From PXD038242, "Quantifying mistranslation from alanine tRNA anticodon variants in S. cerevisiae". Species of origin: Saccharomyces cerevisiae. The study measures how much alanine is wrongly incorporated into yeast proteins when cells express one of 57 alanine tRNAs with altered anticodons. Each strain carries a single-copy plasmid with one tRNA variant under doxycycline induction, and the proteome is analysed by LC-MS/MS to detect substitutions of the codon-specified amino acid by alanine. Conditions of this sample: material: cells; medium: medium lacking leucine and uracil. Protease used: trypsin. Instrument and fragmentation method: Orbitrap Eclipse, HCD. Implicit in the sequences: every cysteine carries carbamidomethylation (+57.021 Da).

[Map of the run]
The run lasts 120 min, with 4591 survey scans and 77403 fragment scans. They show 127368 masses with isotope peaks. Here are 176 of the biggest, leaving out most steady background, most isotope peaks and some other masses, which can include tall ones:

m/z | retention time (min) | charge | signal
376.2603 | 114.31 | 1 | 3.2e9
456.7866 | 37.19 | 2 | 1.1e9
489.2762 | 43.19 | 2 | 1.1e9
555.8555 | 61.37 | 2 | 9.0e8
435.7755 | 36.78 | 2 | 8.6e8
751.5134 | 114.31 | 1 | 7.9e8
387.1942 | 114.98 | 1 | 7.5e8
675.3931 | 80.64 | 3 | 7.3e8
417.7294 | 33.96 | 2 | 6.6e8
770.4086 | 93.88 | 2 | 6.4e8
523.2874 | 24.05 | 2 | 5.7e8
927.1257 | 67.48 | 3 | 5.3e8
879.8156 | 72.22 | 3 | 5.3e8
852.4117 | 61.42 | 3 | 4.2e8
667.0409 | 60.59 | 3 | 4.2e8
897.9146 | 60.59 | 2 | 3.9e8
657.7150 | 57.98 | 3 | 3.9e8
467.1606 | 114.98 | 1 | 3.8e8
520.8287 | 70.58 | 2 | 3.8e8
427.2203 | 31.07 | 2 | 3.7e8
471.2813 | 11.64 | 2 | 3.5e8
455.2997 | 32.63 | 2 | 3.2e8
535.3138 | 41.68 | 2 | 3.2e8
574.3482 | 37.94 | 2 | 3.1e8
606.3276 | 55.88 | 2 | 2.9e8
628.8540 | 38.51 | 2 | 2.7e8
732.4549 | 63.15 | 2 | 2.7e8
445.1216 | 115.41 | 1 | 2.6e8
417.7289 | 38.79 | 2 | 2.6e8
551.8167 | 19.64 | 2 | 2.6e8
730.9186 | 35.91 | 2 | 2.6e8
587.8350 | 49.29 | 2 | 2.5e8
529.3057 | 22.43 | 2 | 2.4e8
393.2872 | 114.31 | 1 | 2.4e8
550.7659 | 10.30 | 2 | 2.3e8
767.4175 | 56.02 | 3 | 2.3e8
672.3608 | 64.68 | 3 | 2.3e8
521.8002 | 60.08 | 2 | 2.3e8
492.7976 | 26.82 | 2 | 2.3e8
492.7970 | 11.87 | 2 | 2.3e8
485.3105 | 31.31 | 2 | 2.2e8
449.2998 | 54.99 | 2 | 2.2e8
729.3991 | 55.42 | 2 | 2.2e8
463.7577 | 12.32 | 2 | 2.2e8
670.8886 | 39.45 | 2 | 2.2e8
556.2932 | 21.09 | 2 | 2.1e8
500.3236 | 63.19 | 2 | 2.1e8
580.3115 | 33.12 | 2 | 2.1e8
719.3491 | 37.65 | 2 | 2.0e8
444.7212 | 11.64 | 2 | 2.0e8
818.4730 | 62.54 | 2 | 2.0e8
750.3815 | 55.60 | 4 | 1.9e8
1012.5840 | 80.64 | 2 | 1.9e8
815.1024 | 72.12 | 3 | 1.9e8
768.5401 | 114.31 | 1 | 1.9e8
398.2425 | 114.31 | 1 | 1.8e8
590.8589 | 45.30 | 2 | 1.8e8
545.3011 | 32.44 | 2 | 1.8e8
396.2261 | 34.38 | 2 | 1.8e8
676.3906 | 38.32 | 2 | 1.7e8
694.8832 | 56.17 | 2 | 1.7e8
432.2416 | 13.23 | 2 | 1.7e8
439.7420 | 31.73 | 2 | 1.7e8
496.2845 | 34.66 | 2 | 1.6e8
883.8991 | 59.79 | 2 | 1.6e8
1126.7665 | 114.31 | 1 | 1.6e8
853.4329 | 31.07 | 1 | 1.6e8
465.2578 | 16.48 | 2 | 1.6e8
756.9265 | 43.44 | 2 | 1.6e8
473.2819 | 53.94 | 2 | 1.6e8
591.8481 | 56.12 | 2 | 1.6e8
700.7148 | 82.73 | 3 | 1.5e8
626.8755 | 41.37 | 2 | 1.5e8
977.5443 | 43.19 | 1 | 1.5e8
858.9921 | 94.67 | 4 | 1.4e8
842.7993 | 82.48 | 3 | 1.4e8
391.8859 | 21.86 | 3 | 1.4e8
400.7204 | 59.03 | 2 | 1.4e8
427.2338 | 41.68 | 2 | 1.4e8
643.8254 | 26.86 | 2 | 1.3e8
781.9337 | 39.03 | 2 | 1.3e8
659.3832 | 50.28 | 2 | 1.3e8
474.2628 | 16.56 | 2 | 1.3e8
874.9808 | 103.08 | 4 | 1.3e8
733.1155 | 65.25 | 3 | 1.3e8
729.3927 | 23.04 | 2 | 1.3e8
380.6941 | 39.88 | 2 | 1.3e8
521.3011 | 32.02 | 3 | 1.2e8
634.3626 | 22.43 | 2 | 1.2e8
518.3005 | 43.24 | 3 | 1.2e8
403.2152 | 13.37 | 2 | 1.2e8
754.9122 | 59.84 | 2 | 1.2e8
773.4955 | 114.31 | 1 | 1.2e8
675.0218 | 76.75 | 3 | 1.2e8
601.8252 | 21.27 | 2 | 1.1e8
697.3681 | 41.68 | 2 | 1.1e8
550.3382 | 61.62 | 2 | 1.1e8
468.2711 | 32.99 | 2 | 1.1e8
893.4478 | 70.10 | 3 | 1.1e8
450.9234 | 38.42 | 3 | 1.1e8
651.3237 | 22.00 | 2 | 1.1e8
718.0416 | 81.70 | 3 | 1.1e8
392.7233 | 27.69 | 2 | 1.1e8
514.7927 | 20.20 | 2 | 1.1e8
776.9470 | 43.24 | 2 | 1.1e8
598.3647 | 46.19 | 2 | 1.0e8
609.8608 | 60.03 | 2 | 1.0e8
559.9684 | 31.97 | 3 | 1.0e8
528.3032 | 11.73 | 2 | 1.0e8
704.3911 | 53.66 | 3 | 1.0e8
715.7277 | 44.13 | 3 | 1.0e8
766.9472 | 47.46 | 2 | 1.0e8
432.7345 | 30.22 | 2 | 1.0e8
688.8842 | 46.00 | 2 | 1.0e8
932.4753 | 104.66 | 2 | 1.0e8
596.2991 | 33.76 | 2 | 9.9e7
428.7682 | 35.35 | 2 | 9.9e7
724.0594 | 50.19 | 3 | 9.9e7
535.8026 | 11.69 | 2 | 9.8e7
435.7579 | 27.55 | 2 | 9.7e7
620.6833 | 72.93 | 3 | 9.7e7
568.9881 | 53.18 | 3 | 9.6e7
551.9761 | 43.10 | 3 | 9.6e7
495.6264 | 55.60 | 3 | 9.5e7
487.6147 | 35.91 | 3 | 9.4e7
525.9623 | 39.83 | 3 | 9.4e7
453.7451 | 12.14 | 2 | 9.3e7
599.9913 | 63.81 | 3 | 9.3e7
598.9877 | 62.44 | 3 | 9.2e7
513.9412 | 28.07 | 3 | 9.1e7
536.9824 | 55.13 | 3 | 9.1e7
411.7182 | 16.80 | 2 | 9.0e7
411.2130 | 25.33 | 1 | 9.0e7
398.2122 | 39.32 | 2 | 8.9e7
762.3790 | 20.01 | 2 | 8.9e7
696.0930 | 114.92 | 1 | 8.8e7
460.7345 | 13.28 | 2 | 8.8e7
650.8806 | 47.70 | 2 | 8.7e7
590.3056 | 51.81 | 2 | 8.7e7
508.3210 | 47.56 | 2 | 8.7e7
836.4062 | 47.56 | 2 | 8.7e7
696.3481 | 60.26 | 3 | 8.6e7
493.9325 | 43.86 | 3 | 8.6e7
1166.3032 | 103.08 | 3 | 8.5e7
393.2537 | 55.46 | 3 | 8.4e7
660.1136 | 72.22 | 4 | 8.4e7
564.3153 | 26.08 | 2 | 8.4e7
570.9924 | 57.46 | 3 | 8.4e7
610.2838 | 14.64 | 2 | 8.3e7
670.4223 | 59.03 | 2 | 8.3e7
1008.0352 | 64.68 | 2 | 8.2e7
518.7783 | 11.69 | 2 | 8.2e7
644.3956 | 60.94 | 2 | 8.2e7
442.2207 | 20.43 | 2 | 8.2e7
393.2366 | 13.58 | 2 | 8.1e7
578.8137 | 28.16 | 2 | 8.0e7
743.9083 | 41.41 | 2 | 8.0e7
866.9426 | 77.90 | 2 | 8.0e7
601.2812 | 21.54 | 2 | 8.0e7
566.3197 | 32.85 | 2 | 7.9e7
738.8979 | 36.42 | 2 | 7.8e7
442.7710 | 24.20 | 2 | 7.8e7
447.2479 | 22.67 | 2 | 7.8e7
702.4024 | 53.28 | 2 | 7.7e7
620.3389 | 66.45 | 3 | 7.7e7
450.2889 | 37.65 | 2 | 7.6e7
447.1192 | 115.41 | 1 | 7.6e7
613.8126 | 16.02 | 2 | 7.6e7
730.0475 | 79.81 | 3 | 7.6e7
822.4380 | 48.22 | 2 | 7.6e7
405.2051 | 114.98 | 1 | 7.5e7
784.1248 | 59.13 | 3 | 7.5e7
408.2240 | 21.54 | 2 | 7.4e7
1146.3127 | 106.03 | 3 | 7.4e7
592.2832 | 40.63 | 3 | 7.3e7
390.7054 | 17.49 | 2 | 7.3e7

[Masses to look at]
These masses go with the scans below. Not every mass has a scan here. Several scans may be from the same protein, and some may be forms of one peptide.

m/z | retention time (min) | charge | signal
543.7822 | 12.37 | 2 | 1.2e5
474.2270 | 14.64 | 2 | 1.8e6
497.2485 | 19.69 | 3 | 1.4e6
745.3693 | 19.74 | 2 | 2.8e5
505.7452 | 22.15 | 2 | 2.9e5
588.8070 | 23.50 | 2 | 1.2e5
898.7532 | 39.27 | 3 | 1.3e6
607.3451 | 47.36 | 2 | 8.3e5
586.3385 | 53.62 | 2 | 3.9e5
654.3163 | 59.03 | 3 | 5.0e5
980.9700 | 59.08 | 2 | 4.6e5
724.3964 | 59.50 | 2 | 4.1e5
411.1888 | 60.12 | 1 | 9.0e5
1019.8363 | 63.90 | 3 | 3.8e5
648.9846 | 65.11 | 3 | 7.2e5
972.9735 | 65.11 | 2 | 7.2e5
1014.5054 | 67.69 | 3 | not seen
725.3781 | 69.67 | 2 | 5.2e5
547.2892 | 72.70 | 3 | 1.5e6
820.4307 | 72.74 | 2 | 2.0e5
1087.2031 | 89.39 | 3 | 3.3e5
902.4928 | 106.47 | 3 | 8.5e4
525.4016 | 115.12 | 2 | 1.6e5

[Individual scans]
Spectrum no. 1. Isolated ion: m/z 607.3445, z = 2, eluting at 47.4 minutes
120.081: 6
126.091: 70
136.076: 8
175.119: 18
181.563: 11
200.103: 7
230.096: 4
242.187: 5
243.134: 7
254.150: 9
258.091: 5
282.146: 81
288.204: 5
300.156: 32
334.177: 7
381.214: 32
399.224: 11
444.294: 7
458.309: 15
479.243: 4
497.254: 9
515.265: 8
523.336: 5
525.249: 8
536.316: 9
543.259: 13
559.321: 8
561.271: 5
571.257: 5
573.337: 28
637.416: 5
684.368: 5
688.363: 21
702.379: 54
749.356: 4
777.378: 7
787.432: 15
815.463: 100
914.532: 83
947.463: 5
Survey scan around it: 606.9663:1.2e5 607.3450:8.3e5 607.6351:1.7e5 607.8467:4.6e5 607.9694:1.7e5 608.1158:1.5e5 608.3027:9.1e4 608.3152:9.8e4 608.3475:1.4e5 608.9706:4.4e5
Possible sequences:
1. EK[Acetyl]VLEDK[Acetyl]LR (confidence 90%)
Source protein: Exosome complex component RRP46 (RRP46, P53256)
Ion assignments: 175.12 = y_1 | 288.20 = y_2 | 458.31 = y_3 | 573.34 = y_4 | 702.38 = y_5 | 815.46 = y_6 | 914.53 = y_7 | 300.16 = b_2 | 399.22 = b_3 | 684.37 = y_5-H2O | 282.15 = b_2-H2O | 381.21 = b_3-H2O | 243.13 = LE internal | 126.09 = immonium K(ac)-NH3

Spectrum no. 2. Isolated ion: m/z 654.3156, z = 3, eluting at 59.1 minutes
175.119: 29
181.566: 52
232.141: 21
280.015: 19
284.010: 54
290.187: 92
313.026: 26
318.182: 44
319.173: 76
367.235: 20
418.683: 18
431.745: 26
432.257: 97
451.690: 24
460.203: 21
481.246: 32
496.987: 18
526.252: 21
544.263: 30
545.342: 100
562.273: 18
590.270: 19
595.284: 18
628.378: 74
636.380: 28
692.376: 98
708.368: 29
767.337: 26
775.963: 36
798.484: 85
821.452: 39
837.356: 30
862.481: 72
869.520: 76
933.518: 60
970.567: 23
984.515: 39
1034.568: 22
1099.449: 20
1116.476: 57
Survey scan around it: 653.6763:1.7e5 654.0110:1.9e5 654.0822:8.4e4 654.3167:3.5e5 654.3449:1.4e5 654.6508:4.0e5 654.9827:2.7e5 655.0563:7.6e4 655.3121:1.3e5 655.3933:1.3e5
Possible sequences:
1. K[Acetyl]FYGDNCTAK[Acetyl]M[Oxidation]ILSGR (confidence 90%)
Source protein: LAS seventeen-binding protein 3 (LSB3, P43603)
Ion assignments: 175.12 = y_1 | 232.14 = y_2 | 319.17 = y_3 | 432.26 = y_4 | 545.34 = y_5 | 692.38 = y_6 | 862.48 = y_7 | 431.75 = y_7^2 | 933.52 = y_8 | 1034.57 = y_9 | 318.18 = b_2 | 481.25 = b_3 | 767.34 = b_6 | 1099.45 = b_9 | 628.38 = y_6-CH4SO | 798.48 = y_7-CH4SO | 869.52 = y_8-CH4SO | 970.57 = y_9-CH4SO | 290.19 = a_2

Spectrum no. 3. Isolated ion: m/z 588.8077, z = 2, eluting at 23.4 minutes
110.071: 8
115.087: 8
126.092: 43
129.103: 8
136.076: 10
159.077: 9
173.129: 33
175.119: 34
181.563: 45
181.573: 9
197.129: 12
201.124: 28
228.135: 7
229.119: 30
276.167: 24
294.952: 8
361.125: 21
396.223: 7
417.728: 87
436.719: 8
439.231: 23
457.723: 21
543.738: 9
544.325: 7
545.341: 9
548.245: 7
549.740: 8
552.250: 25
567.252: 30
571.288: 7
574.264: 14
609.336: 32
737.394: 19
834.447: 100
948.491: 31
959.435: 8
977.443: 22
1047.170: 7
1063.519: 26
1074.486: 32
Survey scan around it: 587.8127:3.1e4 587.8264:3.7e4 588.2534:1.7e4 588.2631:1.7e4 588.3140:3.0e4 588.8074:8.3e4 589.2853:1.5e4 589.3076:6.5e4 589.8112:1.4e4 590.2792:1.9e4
Possible sequences:
1. LDNPQK[Acetyl]YTR (confidence 99%)
Source protein: Large ribosomal subunit protein mL58 (MRPL20, P22354)
Ion assignments: 175.12 = y_1 | 276.17 = y_2 | 439.23 = y_3 | 609.34 = y_4 | 737.39 = y_5 | 834.45 = y_6 | 417.73 = y_6^2 | 948.49 = y_7 | 1063.52 = y_8 | 229.12 = b_2 | 201.12 = a_2 | 396.22 = PQK[Acetyl] internal | 126.09 = immonium K(ac)-NH3 | 136.08 = immonium Y

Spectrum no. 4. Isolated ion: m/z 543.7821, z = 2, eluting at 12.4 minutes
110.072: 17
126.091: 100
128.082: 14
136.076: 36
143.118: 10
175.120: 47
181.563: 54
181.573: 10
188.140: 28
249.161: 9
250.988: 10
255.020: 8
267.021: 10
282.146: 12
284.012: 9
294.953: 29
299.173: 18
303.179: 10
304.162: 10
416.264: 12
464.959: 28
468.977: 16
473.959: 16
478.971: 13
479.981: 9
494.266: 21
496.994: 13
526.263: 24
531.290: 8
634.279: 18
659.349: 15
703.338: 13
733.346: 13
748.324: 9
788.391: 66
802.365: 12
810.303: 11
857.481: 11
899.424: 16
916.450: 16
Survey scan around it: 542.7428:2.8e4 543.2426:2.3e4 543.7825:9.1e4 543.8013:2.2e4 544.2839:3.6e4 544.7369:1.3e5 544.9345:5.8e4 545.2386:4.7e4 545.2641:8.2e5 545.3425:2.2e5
Possible sequences:
1. K[Acetyl]QEQDQIR (confidence 98%)
Source protein: Catalase T (CTT1, P06115)
Ion assignments: 175.12 = y_1 | 416.26 = y_3 | 531.29 = y_4 | 659.35 = y_5 | 788.39 = y_6 | 916.45 = y_7 | 299.17 = b_2 | 899.42 = y_7-NH3 | 282.15 = b_2-NH3 | 143.12 = a_1 | 126.09 = immonium K(ac)-NH3

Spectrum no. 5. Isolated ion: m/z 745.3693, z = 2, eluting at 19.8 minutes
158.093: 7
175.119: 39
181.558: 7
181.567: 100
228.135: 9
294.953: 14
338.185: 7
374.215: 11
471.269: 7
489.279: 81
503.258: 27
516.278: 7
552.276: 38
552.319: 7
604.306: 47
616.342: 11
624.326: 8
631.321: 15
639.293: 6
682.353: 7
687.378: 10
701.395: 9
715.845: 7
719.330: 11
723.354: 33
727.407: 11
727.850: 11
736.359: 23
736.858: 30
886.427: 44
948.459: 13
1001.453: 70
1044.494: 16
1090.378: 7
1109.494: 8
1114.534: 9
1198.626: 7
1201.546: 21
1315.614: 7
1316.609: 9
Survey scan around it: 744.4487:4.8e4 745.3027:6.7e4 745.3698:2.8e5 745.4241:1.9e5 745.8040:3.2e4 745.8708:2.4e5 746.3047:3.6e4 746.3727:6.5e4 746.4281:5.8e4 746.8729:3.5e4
Possible sequences:
1. TK[Acetyl]DREVDDLSNR (confidence 99%)
Source protein: LAS seventeen-binding protein 3 (LSB3, P43603)
Ion assignments: 175.12 = y_1 | 489.28 = y_4 | 604.31 = y_5 | 719.33 = y_6 | 552.28 = y_9^2 | 886.43 = b_7 | 1001.45 = b_8 | 1114.53 = b_9 | 1315.61 = b_11 | 158.09 = y_1-NH3 | 471.27 = y_4-H2O | 736.36 = p-H2O^2 | 736.86 = p-NH3^2 | 1316.61 = b_11 M+1

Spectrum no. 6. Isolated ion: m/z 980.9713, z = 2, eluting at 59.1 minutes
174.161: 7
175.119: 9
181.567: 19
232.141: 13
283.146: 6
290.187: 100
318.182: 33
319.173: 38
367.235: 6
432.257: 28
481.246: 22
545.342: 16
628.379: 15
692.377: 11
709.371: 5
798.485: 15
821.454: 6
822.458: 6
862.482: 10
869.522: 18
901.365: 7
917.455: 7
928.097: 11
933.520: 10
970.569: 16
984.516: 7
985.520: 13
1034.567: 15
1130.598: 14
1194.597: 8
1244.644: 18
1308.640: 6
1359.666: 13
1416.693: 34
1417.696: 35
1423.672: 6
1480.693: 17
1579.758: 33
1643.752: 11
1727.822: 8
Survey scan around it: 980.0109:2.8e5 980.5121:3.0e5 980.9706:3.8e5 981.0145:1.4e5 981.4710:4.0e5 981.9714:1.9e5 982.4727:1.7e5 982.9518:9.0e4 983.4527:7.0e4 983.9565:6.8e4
The same neutral mass as scan 2, in a different charge state and at about the same time. Recurring here: that scan's y_2, y_3, y_4, y_5, y_6, y_7, y_8 and y_9.
Possible sequences:
1. K[Acetyl]FYGDNCTAK[Acetyl]M[Oxidation]ILSGR (confidence 90%)
Source protein: LAS seventeen-binding protein 3 (LSB3, P43603)
Ion assignments: 175.12 = y_1 | 232.14 = y_2 | 319.17 = y_3 | 432.26 = y_4 | 545.34 = y_5 | 692.38 = y_6 | 862.48 = y_7 | 933.52 = y_8 | 1034.57 = y_9 | 1194.60 = y_10 | 1308.64 = y_11 | 1423.67 = y_12 | 1480.69 = y_13 | 1643.75 = y_14 | 318.18 = b_2 | 481.25 = b_3 | 628.38 = y_6-CH4SO | 798.49 = y_7-CH4SO | 869.52 = y_8-CH4SO | 970.57 = y_9-CH4SO | 1130.60 = y_10-CH4SO | 1244.64 = y_11-CH4SO | 1359.67 = y_12-CH4SO | 1416.69 = y_13-CH4SO | 1579.76 = y_14-CH4SO | 290.19 = a_2 | 1417.70 = y_13-CH4SO M+1

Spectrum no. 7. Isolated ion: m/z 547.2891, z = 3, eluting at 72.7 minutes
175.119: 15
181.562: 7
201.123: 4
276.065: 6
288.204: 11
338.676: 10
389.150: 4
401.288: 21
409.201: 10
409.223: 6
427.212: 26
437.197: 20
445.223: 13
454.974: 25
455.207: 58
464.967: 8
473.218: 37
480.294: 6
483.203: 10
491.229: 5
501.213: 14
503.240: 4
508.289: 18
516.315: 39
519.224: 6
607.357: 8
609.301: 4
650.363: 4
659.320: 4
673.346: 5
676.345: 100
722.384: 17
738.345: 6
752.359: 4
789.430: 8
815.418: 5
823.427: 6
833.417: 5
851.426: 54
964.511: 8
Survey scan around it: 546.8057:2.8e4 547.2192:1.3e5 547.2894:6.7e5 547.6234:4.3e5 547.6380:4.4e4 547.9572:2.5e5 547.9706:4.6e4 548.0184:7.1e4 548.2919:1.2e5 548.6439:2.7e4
Possible sequences:
1. LSAHVVDEICDILR (confidence 99%)
Source protein: Sphingosine-1-phosphate lyase (DPL1, Q05567)
Ion assignments: 175.12 = y_1 | 288.20 = y_2 | 401.29 = y_3 | 516.32 = y_4 | 676.35 = y_5 | 338.68 = y_5^2 | 789.43 = y_6 | 201.12 = b_2 | 409.22 = b_4 | 508.29 = b_5 | 607.36 = b_6 | 722.38 = b_7 | 851.43 = b_8 | 964.51 = b_9 | 659.32 = y_5-NH3 | 833.42 = b_8-H2O | 480.29 = a_5 | 823.43 = a_8 | 276.07 = CD internal | 389.15 = ICD internal

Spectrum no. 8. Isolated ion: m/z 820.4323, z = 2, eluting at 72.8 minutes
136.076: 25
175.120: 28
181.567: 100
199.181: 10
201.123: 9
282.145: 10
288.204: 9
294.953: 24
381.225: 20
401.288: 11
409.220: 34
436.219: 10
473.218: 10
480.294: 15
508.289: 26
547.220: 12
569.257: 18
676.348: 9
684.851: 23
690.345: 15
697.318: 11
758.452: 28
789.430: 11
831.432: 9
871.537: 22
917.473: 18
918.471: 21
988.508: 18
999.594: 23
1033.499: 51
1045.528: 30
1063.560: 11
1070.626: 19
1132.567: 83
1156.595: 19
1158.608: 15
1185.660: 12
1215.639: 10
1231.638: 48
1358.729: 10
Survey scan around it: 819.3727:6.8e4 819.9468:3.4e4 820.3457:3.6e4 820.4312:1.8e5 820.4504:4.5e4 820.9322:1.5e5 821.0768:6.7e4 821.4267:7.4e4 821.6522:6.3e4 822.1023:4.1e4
The same neutral mass as scan 7, in a different charge state and at about the same time. The peaks in common include that scan's b_2, b_4, b_5, y_1, y_2, y_3, y_5 and y_6.
Possible sequences:
1. LSAHVVDEICDILR (confidence 99%)
Source protein: Sphingosine-1-phosphate lyase (DPL1, Q05567)
Ion assignments: 175.12 = y_1 | 288.20 = y_2 | 401.29 = y_3 | 676.35 = y_5 | 789.43 = y_6 | 918.47 = y_7 | 1033.50 = y_8 | 1132.57 = y_9 | 1231.64 = y_10 | 684.85 = y_11^2 | 201.12 = b_2 | 409.22 = b_4 | 508.29 = b_5 | 381.23 = a_4 | 480.29 = a_5

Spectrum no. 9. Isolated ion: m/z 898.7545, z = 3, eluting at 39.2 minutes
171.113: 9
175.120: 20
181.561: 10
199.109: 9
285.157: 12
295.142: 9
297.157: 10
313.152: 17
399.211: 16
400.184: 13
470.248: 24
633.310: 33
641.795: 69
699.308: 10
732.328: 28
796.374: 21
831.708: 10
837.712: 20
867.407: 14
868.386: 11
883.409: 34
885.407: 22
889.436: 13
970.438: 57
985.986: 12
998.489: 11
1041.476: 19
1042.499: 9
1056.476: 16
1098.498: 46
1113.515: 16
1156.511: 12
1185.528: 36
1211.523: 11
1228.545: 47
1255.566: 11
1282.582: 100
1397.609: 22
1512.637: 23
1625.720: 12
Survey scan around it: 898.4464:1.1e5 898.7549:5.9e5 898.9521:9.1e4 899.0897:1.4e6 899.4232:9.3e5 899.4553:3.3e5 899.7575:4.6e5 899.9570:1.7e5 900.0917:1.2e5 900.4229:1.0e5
Possible sequences:
1. LAPTNSGGSGGK[Acetyl]LDDPSGASSYYASHR (confidence 98%)
Source protein: LAS seventeen-binding protein 3 (LSB3, P43603)
Ion assignments: 175.12 = y_1 | 399.21 = y_3 | 470.25 = y_4 | 633.31 = y_5 | 796.37 = y_6 | 883.41 = y_7 | 970.44 = y_8 | 1041.48 = y_9 | 1098.50 = y_10 | 1185.53 = y_11 | 1282.58 = y_12 | 641.80 = y_12^2 | 1397.61 = y_13 | 699.31 = y_13^2 | 1512.64 = y_14 | 1625.72 = y_15 | 1156.51 = y_23^2 | 1255.57 = y_25^2 | 171.11 = PT-CO internal | 199.11 = PT internal | 285.16 = GGK[Acetyl] internal | 295.14 = PTN-H2O internal | 313.15 = PTN internal | 400.18 = PTNS internal

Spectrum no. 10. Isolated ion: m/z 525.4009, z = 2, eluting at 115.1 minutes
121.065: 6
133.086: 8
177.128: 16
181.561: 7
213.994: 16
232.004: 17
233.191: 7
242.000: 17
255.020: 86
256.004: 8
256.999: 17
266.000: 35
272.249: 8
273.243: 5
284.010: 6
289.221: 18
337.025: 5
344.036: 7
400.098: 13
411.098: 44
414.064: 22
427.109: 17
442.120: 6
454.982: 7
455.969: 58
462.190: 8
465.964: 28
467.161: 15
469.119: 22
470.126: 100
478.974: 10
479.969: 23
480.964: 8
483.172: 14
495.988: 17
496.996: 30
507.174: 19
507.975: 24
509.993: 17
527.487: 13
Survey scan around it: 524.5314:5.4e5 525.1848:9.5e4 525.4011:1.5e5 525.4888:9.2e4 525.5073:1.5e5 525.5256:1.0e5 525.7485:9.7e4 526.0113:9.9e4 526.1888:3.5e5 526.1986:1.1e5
Possible sequences: not identified

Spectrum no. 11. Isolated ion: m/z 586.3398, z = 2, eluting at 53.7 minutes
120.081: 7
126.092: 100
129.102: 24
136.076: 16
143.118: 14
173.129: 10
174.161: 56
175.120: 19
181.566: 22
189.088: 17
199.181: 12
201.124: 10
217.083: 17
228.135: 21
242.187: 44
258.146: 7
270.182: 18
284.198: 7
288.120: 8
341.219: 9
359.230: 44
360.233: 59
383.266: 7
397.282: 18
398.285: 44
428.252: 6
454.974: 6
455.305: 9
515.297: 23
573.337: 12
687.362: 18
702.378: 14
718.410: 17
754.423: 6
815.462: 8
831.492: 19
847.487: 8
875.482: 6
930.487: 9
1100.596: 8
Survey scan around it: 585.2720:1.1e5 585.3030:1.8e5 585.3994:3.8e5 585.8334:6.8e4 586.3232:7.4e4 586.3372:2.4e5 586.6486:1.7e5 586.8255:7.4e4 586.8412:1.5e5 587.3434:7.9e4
Against scan 1, the neutral mass is about 42.01 Da lighter. Recurring here: scan 1's y_1, y_4, y_5 and y_6. Moved by the same mass: scan 1's b_2 to 258.15.
Possible sequences:
1. EKVLEDK[Acetyl]LR (confidence 75%)
2. KEVLEDK[Acetyl]LR (confidence 5%)
3. none of these (confidence 20%)
Source protein: Exosome complex component RRP46 (RRP46, P53256), if the peptide is right
Ion assignments (best match): 175.12 = y_1 | 573.34 = y_4 | 702.38 = y_5 | 815.46 = y_6 | 258.15 = b_2 | 126.09 = immonium K(ac)-NH3 | 143.12 = immonium K(ac)

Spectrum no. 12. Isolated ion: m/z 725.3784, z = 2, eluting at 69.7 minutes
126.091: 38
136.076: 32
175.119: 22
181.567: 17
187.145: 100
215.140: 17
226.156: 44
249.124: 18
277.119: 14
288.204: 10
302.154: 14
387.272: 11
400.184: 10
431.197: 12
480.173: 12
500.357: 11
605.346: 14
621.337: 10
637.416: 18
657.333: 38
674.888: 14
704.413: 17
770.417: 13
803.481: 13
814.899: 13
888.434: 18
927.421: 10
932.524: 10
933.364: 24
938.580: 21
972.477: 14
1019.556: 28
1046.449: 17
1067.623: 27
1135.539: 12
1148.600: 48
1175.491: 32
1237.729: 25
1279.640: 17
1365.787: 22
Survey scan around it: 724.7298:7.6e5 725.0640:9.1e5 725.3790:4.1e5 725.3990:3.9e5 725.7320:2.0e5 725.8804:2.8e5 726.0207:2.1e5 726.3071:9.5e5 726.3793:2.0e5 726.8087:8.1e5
Possible sequences:
1. K[Acetyl]MESEVVSMVLR (confidence 98%)
Source protein: Sphingosine-1-phosphate lyase (DPL1, Q05567)
Ion assignments: 175.12 = y_1 | 288.20 = y_2 | 387.27 = y_3 | 605.35 = y_5 | 704.41 = y_6 | 803.48 = y_7 | 932.52 = y_8 | 1019.56 = y_9 | 1148.60 = y_10 | 1279.64 = y_11 | 302.15 = b_2 | 431.20 = b_3 | 1046.45 = b_9-NH3 | 126.09 = immonium K(ac)-NH3

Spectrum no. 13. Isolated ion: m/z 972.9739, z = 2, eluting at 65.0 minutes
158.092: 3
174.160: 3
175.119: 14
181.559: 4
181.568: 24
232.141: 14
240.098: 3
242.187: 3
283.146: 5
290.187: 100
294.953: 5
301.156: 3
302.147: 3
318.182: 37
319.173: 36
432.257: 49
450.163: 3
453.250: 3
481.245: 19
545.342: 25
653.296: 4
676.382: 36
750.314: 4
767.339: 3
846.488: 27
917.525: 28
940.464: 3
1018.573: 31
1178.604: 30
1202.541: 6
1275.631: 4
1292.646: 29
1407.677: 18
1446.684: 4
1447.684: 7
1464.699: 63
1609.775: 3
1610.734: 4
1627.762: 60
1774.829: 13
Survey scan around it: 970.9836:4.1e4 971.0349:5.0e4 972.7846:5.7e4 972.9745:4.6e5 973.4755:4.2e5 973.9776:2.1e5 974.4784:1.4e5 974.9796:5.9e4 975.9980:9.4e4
Against scan 2, this peptide measures about 15.99 Da lighter. Recurring here: scan 2's b_2, b_3, b_6, y_1, y_2, y_3, y_4 and y_5. Moved by the same mass: scan 2's y_6 to 676.38, y_7 to 846.49, y_8 to 917.53, y_9 to 1018.57.
Possible sequences:
1. K[Acetyl]FYGDNCTAK[Acetyl]MILSGR (confidence 90%)
Source protein: LAS seventeen-binding protein 3 (LSB3, P43603)
Ion assignments: 175.12 = y_1 | 232.14 = y_2 | 319.17 = y_3 | 432.26 = y_4 | 545.34 = y_5 | 676.38 = y_6 | 846.49 = y_7 | 917.53 = y_8 | 1018.57 = y_9 | 1178.60 = y_10 | 1292.65 = y_11 | 1407.68 = y_12 | 1464.70 = y_13 | 1627.76 = y_14 | 1774.83 = y_15 | 318.18 = b_2 | 481.25 = b_3 | 653.30 = b_5 | 767.34 = b_6 | 158.09 = y_1-NH3 | 302.15 = y_3-NH3 | 1275.63 = y_11-NH3 | 1446.68 = y_13-H2O | 1610.73 = y_14-NH3 | 301.16 = b_2-NH3 | 750.31 = b_6-NH3 | 290.19 = a_2 | 453.25 = a_3 | 450.16 = YGDN internal

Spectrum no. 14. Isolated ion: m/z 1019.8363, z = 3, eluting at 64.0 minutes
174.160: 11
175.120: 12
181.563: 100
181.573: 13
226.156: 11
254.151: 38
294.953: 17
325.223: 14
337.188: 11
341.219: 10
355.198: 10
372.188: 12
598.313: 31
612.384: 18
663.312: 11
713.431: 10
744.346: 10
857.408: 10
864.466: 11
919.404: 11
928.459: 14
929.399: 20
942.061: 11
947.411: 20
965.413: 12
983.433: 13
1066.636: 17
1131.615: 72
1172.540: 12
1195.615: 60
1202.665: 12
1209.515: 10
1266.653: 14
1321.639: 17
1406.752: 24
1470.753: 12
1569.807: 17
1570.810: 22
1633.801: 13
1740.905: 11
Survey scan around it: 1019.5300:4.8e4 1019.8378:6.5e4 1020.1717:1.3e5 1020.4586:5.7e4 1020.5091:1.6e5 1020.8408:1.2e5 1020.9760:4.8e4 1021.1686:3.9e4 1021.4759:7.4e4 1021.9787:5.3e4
Possible sequences:
1. VPGVTSISCDTHK[Acetyl]YGFAPK[Acetyl]GSSVIM[Oxidation]YR (confidence 35%)
2. none of these (confidence 65%)
Source protein: Sphingosine-1-phosphate lyase (DPL1, Q05567), if the peptide is right
Ion assignments: 175.12 = y_1 | 598.31 = y_4 | 928.46 = y_8 | 1195.62 = y_10 | 1266.65 = y_11 | 1470.75 = y_13 | 1633.80 = y_14 | 254.15 = b_3 | 864.47 = y_8-CH4SO | 1131.62 = y_10-CH4SO | 1202.67 = y_11-CH4SO | 1406.75 = y_13-CH4SO | 1569.81 = y_14-CH4SO | 1172.54 = b_22-NH3^2 | 226.16 = a_3 | 355.20 = PGVT internal | 1570.81 = y_14-CH4SO M+1

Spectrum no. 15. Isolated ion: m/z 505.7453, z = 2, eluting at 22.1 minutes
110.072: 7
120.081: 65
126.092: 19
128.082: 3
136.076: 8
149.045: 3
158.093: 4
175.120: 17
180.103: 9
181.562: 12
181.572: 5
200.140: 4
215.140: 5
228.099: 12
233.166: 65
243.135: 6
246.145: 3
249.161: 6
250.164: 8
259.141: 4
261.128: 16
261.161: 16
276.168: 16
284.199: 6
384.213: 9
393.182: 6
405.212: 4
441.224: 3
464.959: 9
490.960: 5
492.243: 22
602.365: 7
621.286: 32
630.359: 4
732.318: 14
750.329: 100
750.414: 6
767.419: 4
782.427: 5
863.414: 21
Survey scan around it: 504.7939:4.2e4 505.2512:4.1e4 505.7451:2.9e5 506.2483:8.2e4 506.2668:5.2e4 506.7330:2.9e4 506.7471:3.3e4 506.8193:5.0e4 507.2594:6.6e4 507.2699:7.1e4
Possible sequences:
1. FLEESETR (confidence 99%)
Source protein: Protein ASI2 (ASI2, P53895)
Ion assignments: 175.12 = y_1 | 276.17 = y_2 | 405.21 = y_3 | 492.24 = y_4 | 621.29 = y_5 | 750.33 = y_6 | 863.41 = y_7 | 261.16 = b_2 | 158.09 = y_1-NH3 | 259.14 = y_2-NH3 | 732.32 = y_6-H2O | 233.17 = a_2 | 215.14 = LE-CO internal | 243.14 = LE internal | 120.08 = immonium F

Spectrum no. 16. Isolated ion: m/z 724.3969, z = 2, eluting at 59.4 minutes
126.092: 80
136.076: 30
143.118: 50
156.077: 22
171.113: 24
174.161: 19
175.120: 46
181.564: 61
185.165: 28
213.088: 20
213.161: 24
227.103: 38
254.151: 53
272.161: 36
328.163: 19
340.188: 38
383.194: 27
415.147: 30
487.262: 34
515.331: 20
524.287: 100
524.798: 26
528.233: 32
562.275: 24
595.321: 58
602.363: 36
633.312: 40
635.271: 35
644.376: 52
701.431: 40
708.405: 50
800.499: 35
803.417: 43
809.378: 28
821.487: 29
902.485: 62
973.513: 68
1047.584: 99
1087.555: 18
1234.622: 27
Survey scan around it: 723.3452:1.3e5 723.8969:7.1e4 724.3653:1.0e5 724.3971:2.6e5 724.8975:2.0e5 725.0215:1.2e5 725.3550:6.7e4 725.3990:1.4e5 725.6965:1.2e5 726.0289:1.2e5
Possible sequences:
1. GITEPEIIAPVTAH (confidence 99%)
Source protein: Sphingosine-1-phosphate lyase (DPL1, Q05567)
Ion assignments: 156.08 = y_1 | 328.16 = y_3 | 524.29 = y_5 | 595.32 = y_6 | 708.41 = y_7 | 821.49 = y_8 | 1047.58 = y_10 | 171.11 = b_2 | 272.16 = b_3 | 254.15 = b_3-H2O | 383.19 = b_4-H2O | 143.12 = a_2 | 340.19 = PEI internal

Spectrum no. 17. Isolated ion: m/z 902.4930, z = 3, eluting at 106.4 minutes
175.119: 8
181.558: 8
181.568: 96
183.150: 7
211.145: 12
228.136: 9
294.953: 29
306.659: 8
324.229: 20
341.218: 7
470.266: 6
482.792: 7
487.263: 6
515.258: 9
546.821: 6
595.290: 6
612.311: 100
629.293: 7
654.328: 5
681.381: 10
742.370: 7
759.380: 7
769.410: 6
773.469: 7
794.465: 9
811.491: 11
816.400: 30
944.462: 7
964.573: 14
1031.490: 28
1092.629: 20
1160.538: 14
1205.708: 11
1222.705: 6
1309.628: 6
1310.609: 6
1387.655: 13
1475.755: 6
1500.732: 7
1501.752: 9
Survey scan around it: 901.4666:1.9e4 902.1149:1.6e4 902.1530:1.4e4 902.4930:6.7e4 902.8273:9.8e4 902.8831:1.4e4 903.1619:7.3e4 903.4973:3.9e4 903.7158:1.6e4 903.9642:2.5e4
Possible sequences:
1. PLIIEDLK[Acetyl]QILNLESQGFPPNER (confidence 99%)
Source protein: Polyamine N-acetyltransferase 1 (PAA1, Q12447)
Ion assignments: 175.12 = y_1 | 515.26 = y_4 | 612.31 = y_5 | 306.66 = y_5^2 | 759.38 = y_6 | 816.40 = y_7 | 944.46 = y_8 | 1031.49 = y_9 | 1160.54 = y_10 | 1387.66 = y_12 | 1500.73 = y_13 | 211.15 = b_2 | 324.23 = b_3 | 681.38 = b_6 | 794.47 = b_7 | 964.57 = b_8 | 482.79 = b_8^2 | 1092.63 = b_9 | 546.82 = b_9^2 | 1205.71 = b_10 | 773.47 = b_13^2 | 595.29 = y_5-NH3 | 742.37 = y_13-NH3^2 | 183.15 = a_2 | 228.14 = LN internal | 341.22 = ILN internal

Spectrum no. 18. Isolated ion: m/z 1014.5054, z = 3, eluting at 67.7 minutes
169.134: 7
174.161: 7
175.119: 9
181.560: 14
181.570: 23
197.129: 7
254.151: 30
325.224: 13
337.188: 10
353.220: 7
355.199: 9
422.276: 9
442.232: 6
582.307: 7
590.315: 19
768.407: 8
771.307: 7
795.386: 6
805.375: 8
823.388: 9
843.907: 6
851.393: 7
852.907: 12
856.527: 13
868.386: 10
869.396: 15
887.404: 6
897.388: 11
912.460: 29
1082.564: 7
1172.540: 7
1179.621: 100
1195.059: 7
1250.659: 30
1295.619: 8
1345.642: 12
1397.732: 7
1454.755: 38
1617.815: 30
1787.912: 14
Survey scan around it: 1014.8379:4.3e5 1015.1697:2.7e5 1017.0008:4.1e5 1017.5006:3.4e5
Possible sequences:
1. VPGVTSISCDTHK[Acetyl]YGFAPK[Acetyl]GSSVIMYR (confidence 90%)
Source protein: Sphingosine-1-phosphate lyase (DPL1, Q05567)
Ion assignments: 175.12 = y_1 | 582.31 = y_4 | 768.41 = y_6 | 912.46 = y_8 | 1082.56 = y_9 | 1179.62 = y_10 | 590.32 = y_10^2 | 1250.66 = y_11 | 1397.73 = y_12 | 1454.76 = y_13 | 1617.82 = y_14 | 1787.91 = y_15 | 197.13 = b_2 | 254.15 = b_3 | 353.22 = b_4 | 169.13 = a_2 | 325.22 = a_4 | 355.20 = PGVT internal | 442.23 = PGVTS internal

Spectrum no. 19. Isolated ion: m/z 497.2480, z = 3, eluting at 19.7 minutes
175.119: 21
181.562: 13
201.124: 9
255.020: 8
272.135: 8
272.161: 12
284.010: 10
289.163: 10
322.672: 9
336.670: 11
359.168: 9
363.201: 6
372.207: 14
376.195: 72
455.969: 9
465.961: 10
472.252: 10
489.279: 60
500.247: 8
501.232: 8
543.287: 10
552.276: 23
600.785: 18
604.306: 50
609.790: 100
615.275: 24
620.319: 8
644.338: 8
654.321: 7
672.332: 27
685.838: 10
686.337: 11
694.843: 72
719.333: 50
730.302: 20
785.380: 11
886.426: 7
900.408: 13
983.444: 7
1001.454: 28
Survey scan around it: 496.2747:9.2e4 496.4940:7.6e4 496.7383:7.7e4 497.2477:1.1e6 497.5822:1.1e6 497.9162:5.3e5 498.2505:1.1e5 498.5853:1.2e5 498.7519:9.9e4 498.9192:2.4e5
Same neutral mass as scan 5, at another charge and at about the same time. Recurring here: scan 5's b_7, b_8, y_1, y_4, y_5, y_6 and y_9^2.
Possible sequences:
1. TK[Acetyl]DREVDDLSNR (confidence 99%)
Source protein: LAS seventeen-binding protein 3 (LSB3, P43603)
Ion assignments: 175.12 = y_1 | 289.16 = y_2 | 376.20 = y_3 | 489.28 = y_4 | 604.31 = y_5 | 719.33 = y_6 | 552.28 = y_9^2 | 609.79 = y_10^2 | 694.84 = y_11^2 | 272.16 = b_2 | 543.29 = b_4 | 672.33 = b_5 | 336.67 = b_5^2 | 886.43 = b_7 | 1001.45 = b_8 | 501.23 = b_8^2 | 272.14 = y_2-NH3 | 359.17 = y_3-NH3 | 472.25 = y_4-NH3 | 600.79 = y_10-H2O^2 | 685.84 = y_11-H2O^2 | 686.34 = y_11-NH3^2 | 654.32 = b_5-H2O | 983.44 = b_8-H2O | 644.34 = a_5 | 201.12 = LS internal | 500.25 = DREV internal

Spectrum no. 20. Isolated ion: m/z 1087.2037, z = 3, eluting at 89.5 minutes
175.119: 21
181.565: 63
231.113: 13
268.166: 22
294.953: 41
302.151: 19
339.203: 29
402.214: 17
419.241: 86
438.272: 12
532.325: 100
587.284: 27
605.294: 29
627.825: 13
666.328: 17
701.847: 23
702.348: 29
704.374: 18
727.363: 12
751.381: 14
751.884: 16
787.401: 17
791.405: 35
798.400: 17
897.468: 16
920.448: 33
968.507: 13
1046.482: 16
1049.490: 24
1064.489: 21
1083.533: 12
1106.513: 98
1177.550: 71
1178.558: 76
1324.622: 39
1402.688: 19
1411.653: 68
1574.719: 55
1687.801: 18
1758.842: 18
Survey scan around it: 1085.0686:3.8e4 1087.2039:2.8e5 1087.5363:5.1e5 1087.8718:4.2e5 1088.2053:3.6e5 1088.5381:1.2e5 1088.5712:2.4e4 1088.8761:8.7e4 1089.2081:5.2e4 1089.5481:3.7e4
Possible sequences:
1. FTAPTSPSTSSPK[Acetyl]AVALYSFAGEESGDLPFR (confidence 99%)
Source protein: LAS seventeen-binding protein 3 (LSB3, P43603)
Ion assignments: 175.12 = y_1 | 419.24 = y_3 | 532.33 = y_4 | 704.37 = y_6 | 791.41 = y_7 | 920.45 = y_8 | 1049.49 = y_9 | 1106.51 = y_10 | 1177.55 = y_11 | 1324.62 = y_12 | 1411.65 = y_13 | 1574.72 = y_14 | 1687.80 = y_15 | 1758.84 = y_16 | 605.29 = b_6 | 702.35 = b_7 | 1064.49 = b_11 | 666.33 = b_13^2 | 1402.69 = b_14 | 701.85 = b_14^2 | 751.38 = b_15^2 | 402.21 = y_3-NH3 | 231.11 = b_2-H2O | 302.15 = b_3-H2O | 587.28 = b_6-H2O | 1046.48 = b_11-H2O | 268.17 = PK[Acetyl] internal | 339.20 = PK[Acetyl]A internal | 438.27 = PK[Acetyl]AV internal | 751.88 = b_15^2 M+1 | 1178.56 = y_11 M+1

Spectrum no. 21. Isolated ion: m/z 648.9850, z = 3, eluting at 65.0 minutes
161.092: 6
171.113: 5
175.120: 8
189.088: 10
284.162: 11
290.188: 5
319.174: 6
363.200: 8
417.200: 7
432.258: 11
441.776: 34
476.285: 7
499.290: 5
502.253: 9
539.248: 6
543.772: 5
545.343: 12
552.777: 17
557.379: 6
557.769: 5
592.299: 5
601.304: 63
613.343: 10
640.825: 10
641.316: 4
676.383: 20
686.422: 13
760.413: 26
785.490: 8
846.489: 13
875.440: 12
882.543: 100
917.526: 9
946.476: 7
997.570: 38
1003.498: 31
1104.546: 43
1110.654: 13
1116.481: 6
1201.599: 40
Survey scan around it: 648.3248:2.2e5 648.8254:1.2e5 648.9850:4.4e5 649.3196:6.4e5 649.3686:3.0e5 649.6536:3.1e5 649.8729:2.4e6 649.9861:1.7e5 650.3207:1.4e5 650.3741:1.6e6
Possible sequences:
1. K[Acetyl]FYGDNCTAK[Acetyl]MILSGR (confidence 40%)
2. none of these (confidence 60%)
Source protein: LAS seventeen-binding protein 3 (LSB3, P43603), if the peptide is right
Ion assignments: 175.12 = y_1 | 319.17 = y_3 | 432.26 = y_4 | 545.34 = y_5 | 676.38 = y_6 | 846.49 = y_7 | 917.53 = y_8 | 290.19 = a_2

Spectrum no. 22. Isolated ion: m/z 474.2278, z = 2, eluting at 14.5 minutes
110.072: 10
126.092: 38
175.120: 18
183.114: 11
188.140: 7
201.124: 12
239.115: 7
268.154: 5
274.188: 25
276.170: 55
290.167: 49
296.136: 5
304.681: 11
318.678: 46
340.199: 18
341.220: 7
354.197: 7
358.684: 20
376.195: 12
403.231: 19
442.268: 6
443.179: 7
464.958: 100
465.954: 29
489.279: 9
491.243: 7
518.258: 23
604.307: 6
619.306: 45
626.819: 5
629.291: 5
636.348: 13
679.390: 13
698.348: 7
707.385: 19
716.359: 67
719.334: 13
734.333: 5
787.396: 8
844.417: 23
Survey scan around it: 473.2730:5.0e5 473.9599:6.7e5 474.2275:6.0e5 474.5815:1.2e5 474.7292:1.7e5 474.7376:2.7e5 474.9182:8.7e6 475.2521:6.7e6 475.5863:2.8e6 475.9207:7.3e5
Against scan 19, this peptide measures about 542.28 Da lighter. Recurring here: scan 19's y_1, y_3, y_4, y_5 and y_6.
Possible sequences:
1. EVDDLSNR (confidence 90%)
Source protein: LAS seventeen-binding protein 3 (LSB3, P43603)
Ion assignments: 175.12 = y_1 | 376.20 = y_3 | 489.28 = y_4 | 604.31 = y_5 | 719.33 = y_6 | 201.12 = a_2

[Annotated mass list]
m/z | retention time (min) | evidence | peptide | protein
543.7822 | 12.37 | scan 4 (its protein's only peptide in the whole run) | K[Acetyl]QEQDQIR | CTT1 (rests on one peptide)
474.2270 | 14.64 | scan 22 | EVDDLSNR | LSB3
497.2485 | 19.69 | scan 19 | TK[Acetyl]DREVDDLSNR | LSB3
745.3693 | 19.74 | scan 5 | TK[Acetyl]DREVDDLSNR | LSB3
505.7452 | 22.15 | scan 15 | FLEESETR | ASI2
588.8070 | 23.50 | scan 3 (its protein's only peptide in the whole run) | LDNPQK[Acetyl]YTR | MRPL20 (rests on one peptide)
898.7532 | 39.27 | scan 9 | LAPTNSGGSGGK[Acetyl]LDDPSGASSYYASHR | LSB3
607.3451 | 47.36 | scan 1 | EK[Acetyl]VLEDK[Acetyl]LR | RRP46
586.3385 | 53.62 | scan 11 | EKVLEDK[Acetyl]LR (uncertain) | RRP46, if the peptide is right
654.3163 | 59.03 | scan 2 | K[Acetyl]FYGDNCTAK[Acetyl]M[Oxidation]ILSGR | LSB3
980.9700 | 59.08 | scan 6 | K[Acetyl]FYGDNCTAK[Acetyl]M[Oxidation]ILSGR | LSB3
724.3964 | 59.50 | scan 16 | GITEPEIIAPVTAH | DPL1
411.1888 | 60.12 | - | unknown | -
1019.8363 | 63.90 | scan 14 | VPGVTSISCDTHK[Acetyl]YGFAPK[Acetyl]GSSVIM[Oxidation]YR (only a guess) | DPL1, if the peptide is right
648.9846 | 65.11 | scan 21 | K[Acetyl]FYGDNCTAK[Acetyl]MILSGR (only a guess) | LSB3, if the peptide is right
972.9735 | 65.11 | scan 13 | K[Acetyl]FYGDNCTAK[Acetyl]MILSGR | LSB3
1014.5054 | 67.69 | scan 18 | VPGVTSISCDTHK[Acetyl]YGFAPK[Acetyl]GSSVIMYR | DPL1
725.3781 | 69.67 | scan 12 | K[Acetyl]MESEVVSMVLR | DPL1
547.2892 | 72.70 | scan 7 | LSAHVVDEICDILR | DPL1
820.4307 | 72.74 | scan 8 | LSAHVVDEICDILR | DPL1
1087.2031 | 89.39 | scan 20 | FTAPTSPSTSSPK[Acetyl]AVALYSFAGEESGDLPFR | LSB3
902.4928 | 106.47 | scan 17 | PLIIEDLK[Acetyl]QILNLESQGFPPNER | PAA1
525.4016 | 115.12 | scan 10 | unknown | -

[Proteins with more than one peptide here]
- Scans 2, 5, 6, 9, 13, 19, 20 and 22: 5 peptides of LAS seventeen-binding protein 3 (LSB3, P43603). These scans cover residues 182-197, 295-321, 362-373 and 392-422 of its 459 residues. Scan 21 may belong here too.
- Scans 7, 8, 12, 16 and 18: 4 peptides of Sphingosine-1-phosphate lyase (DPL1, Q05567). These scans cover residues 207-218, 255-268, 368-394 and 518-531 of its 589 residues. Scan 14 may belong here too.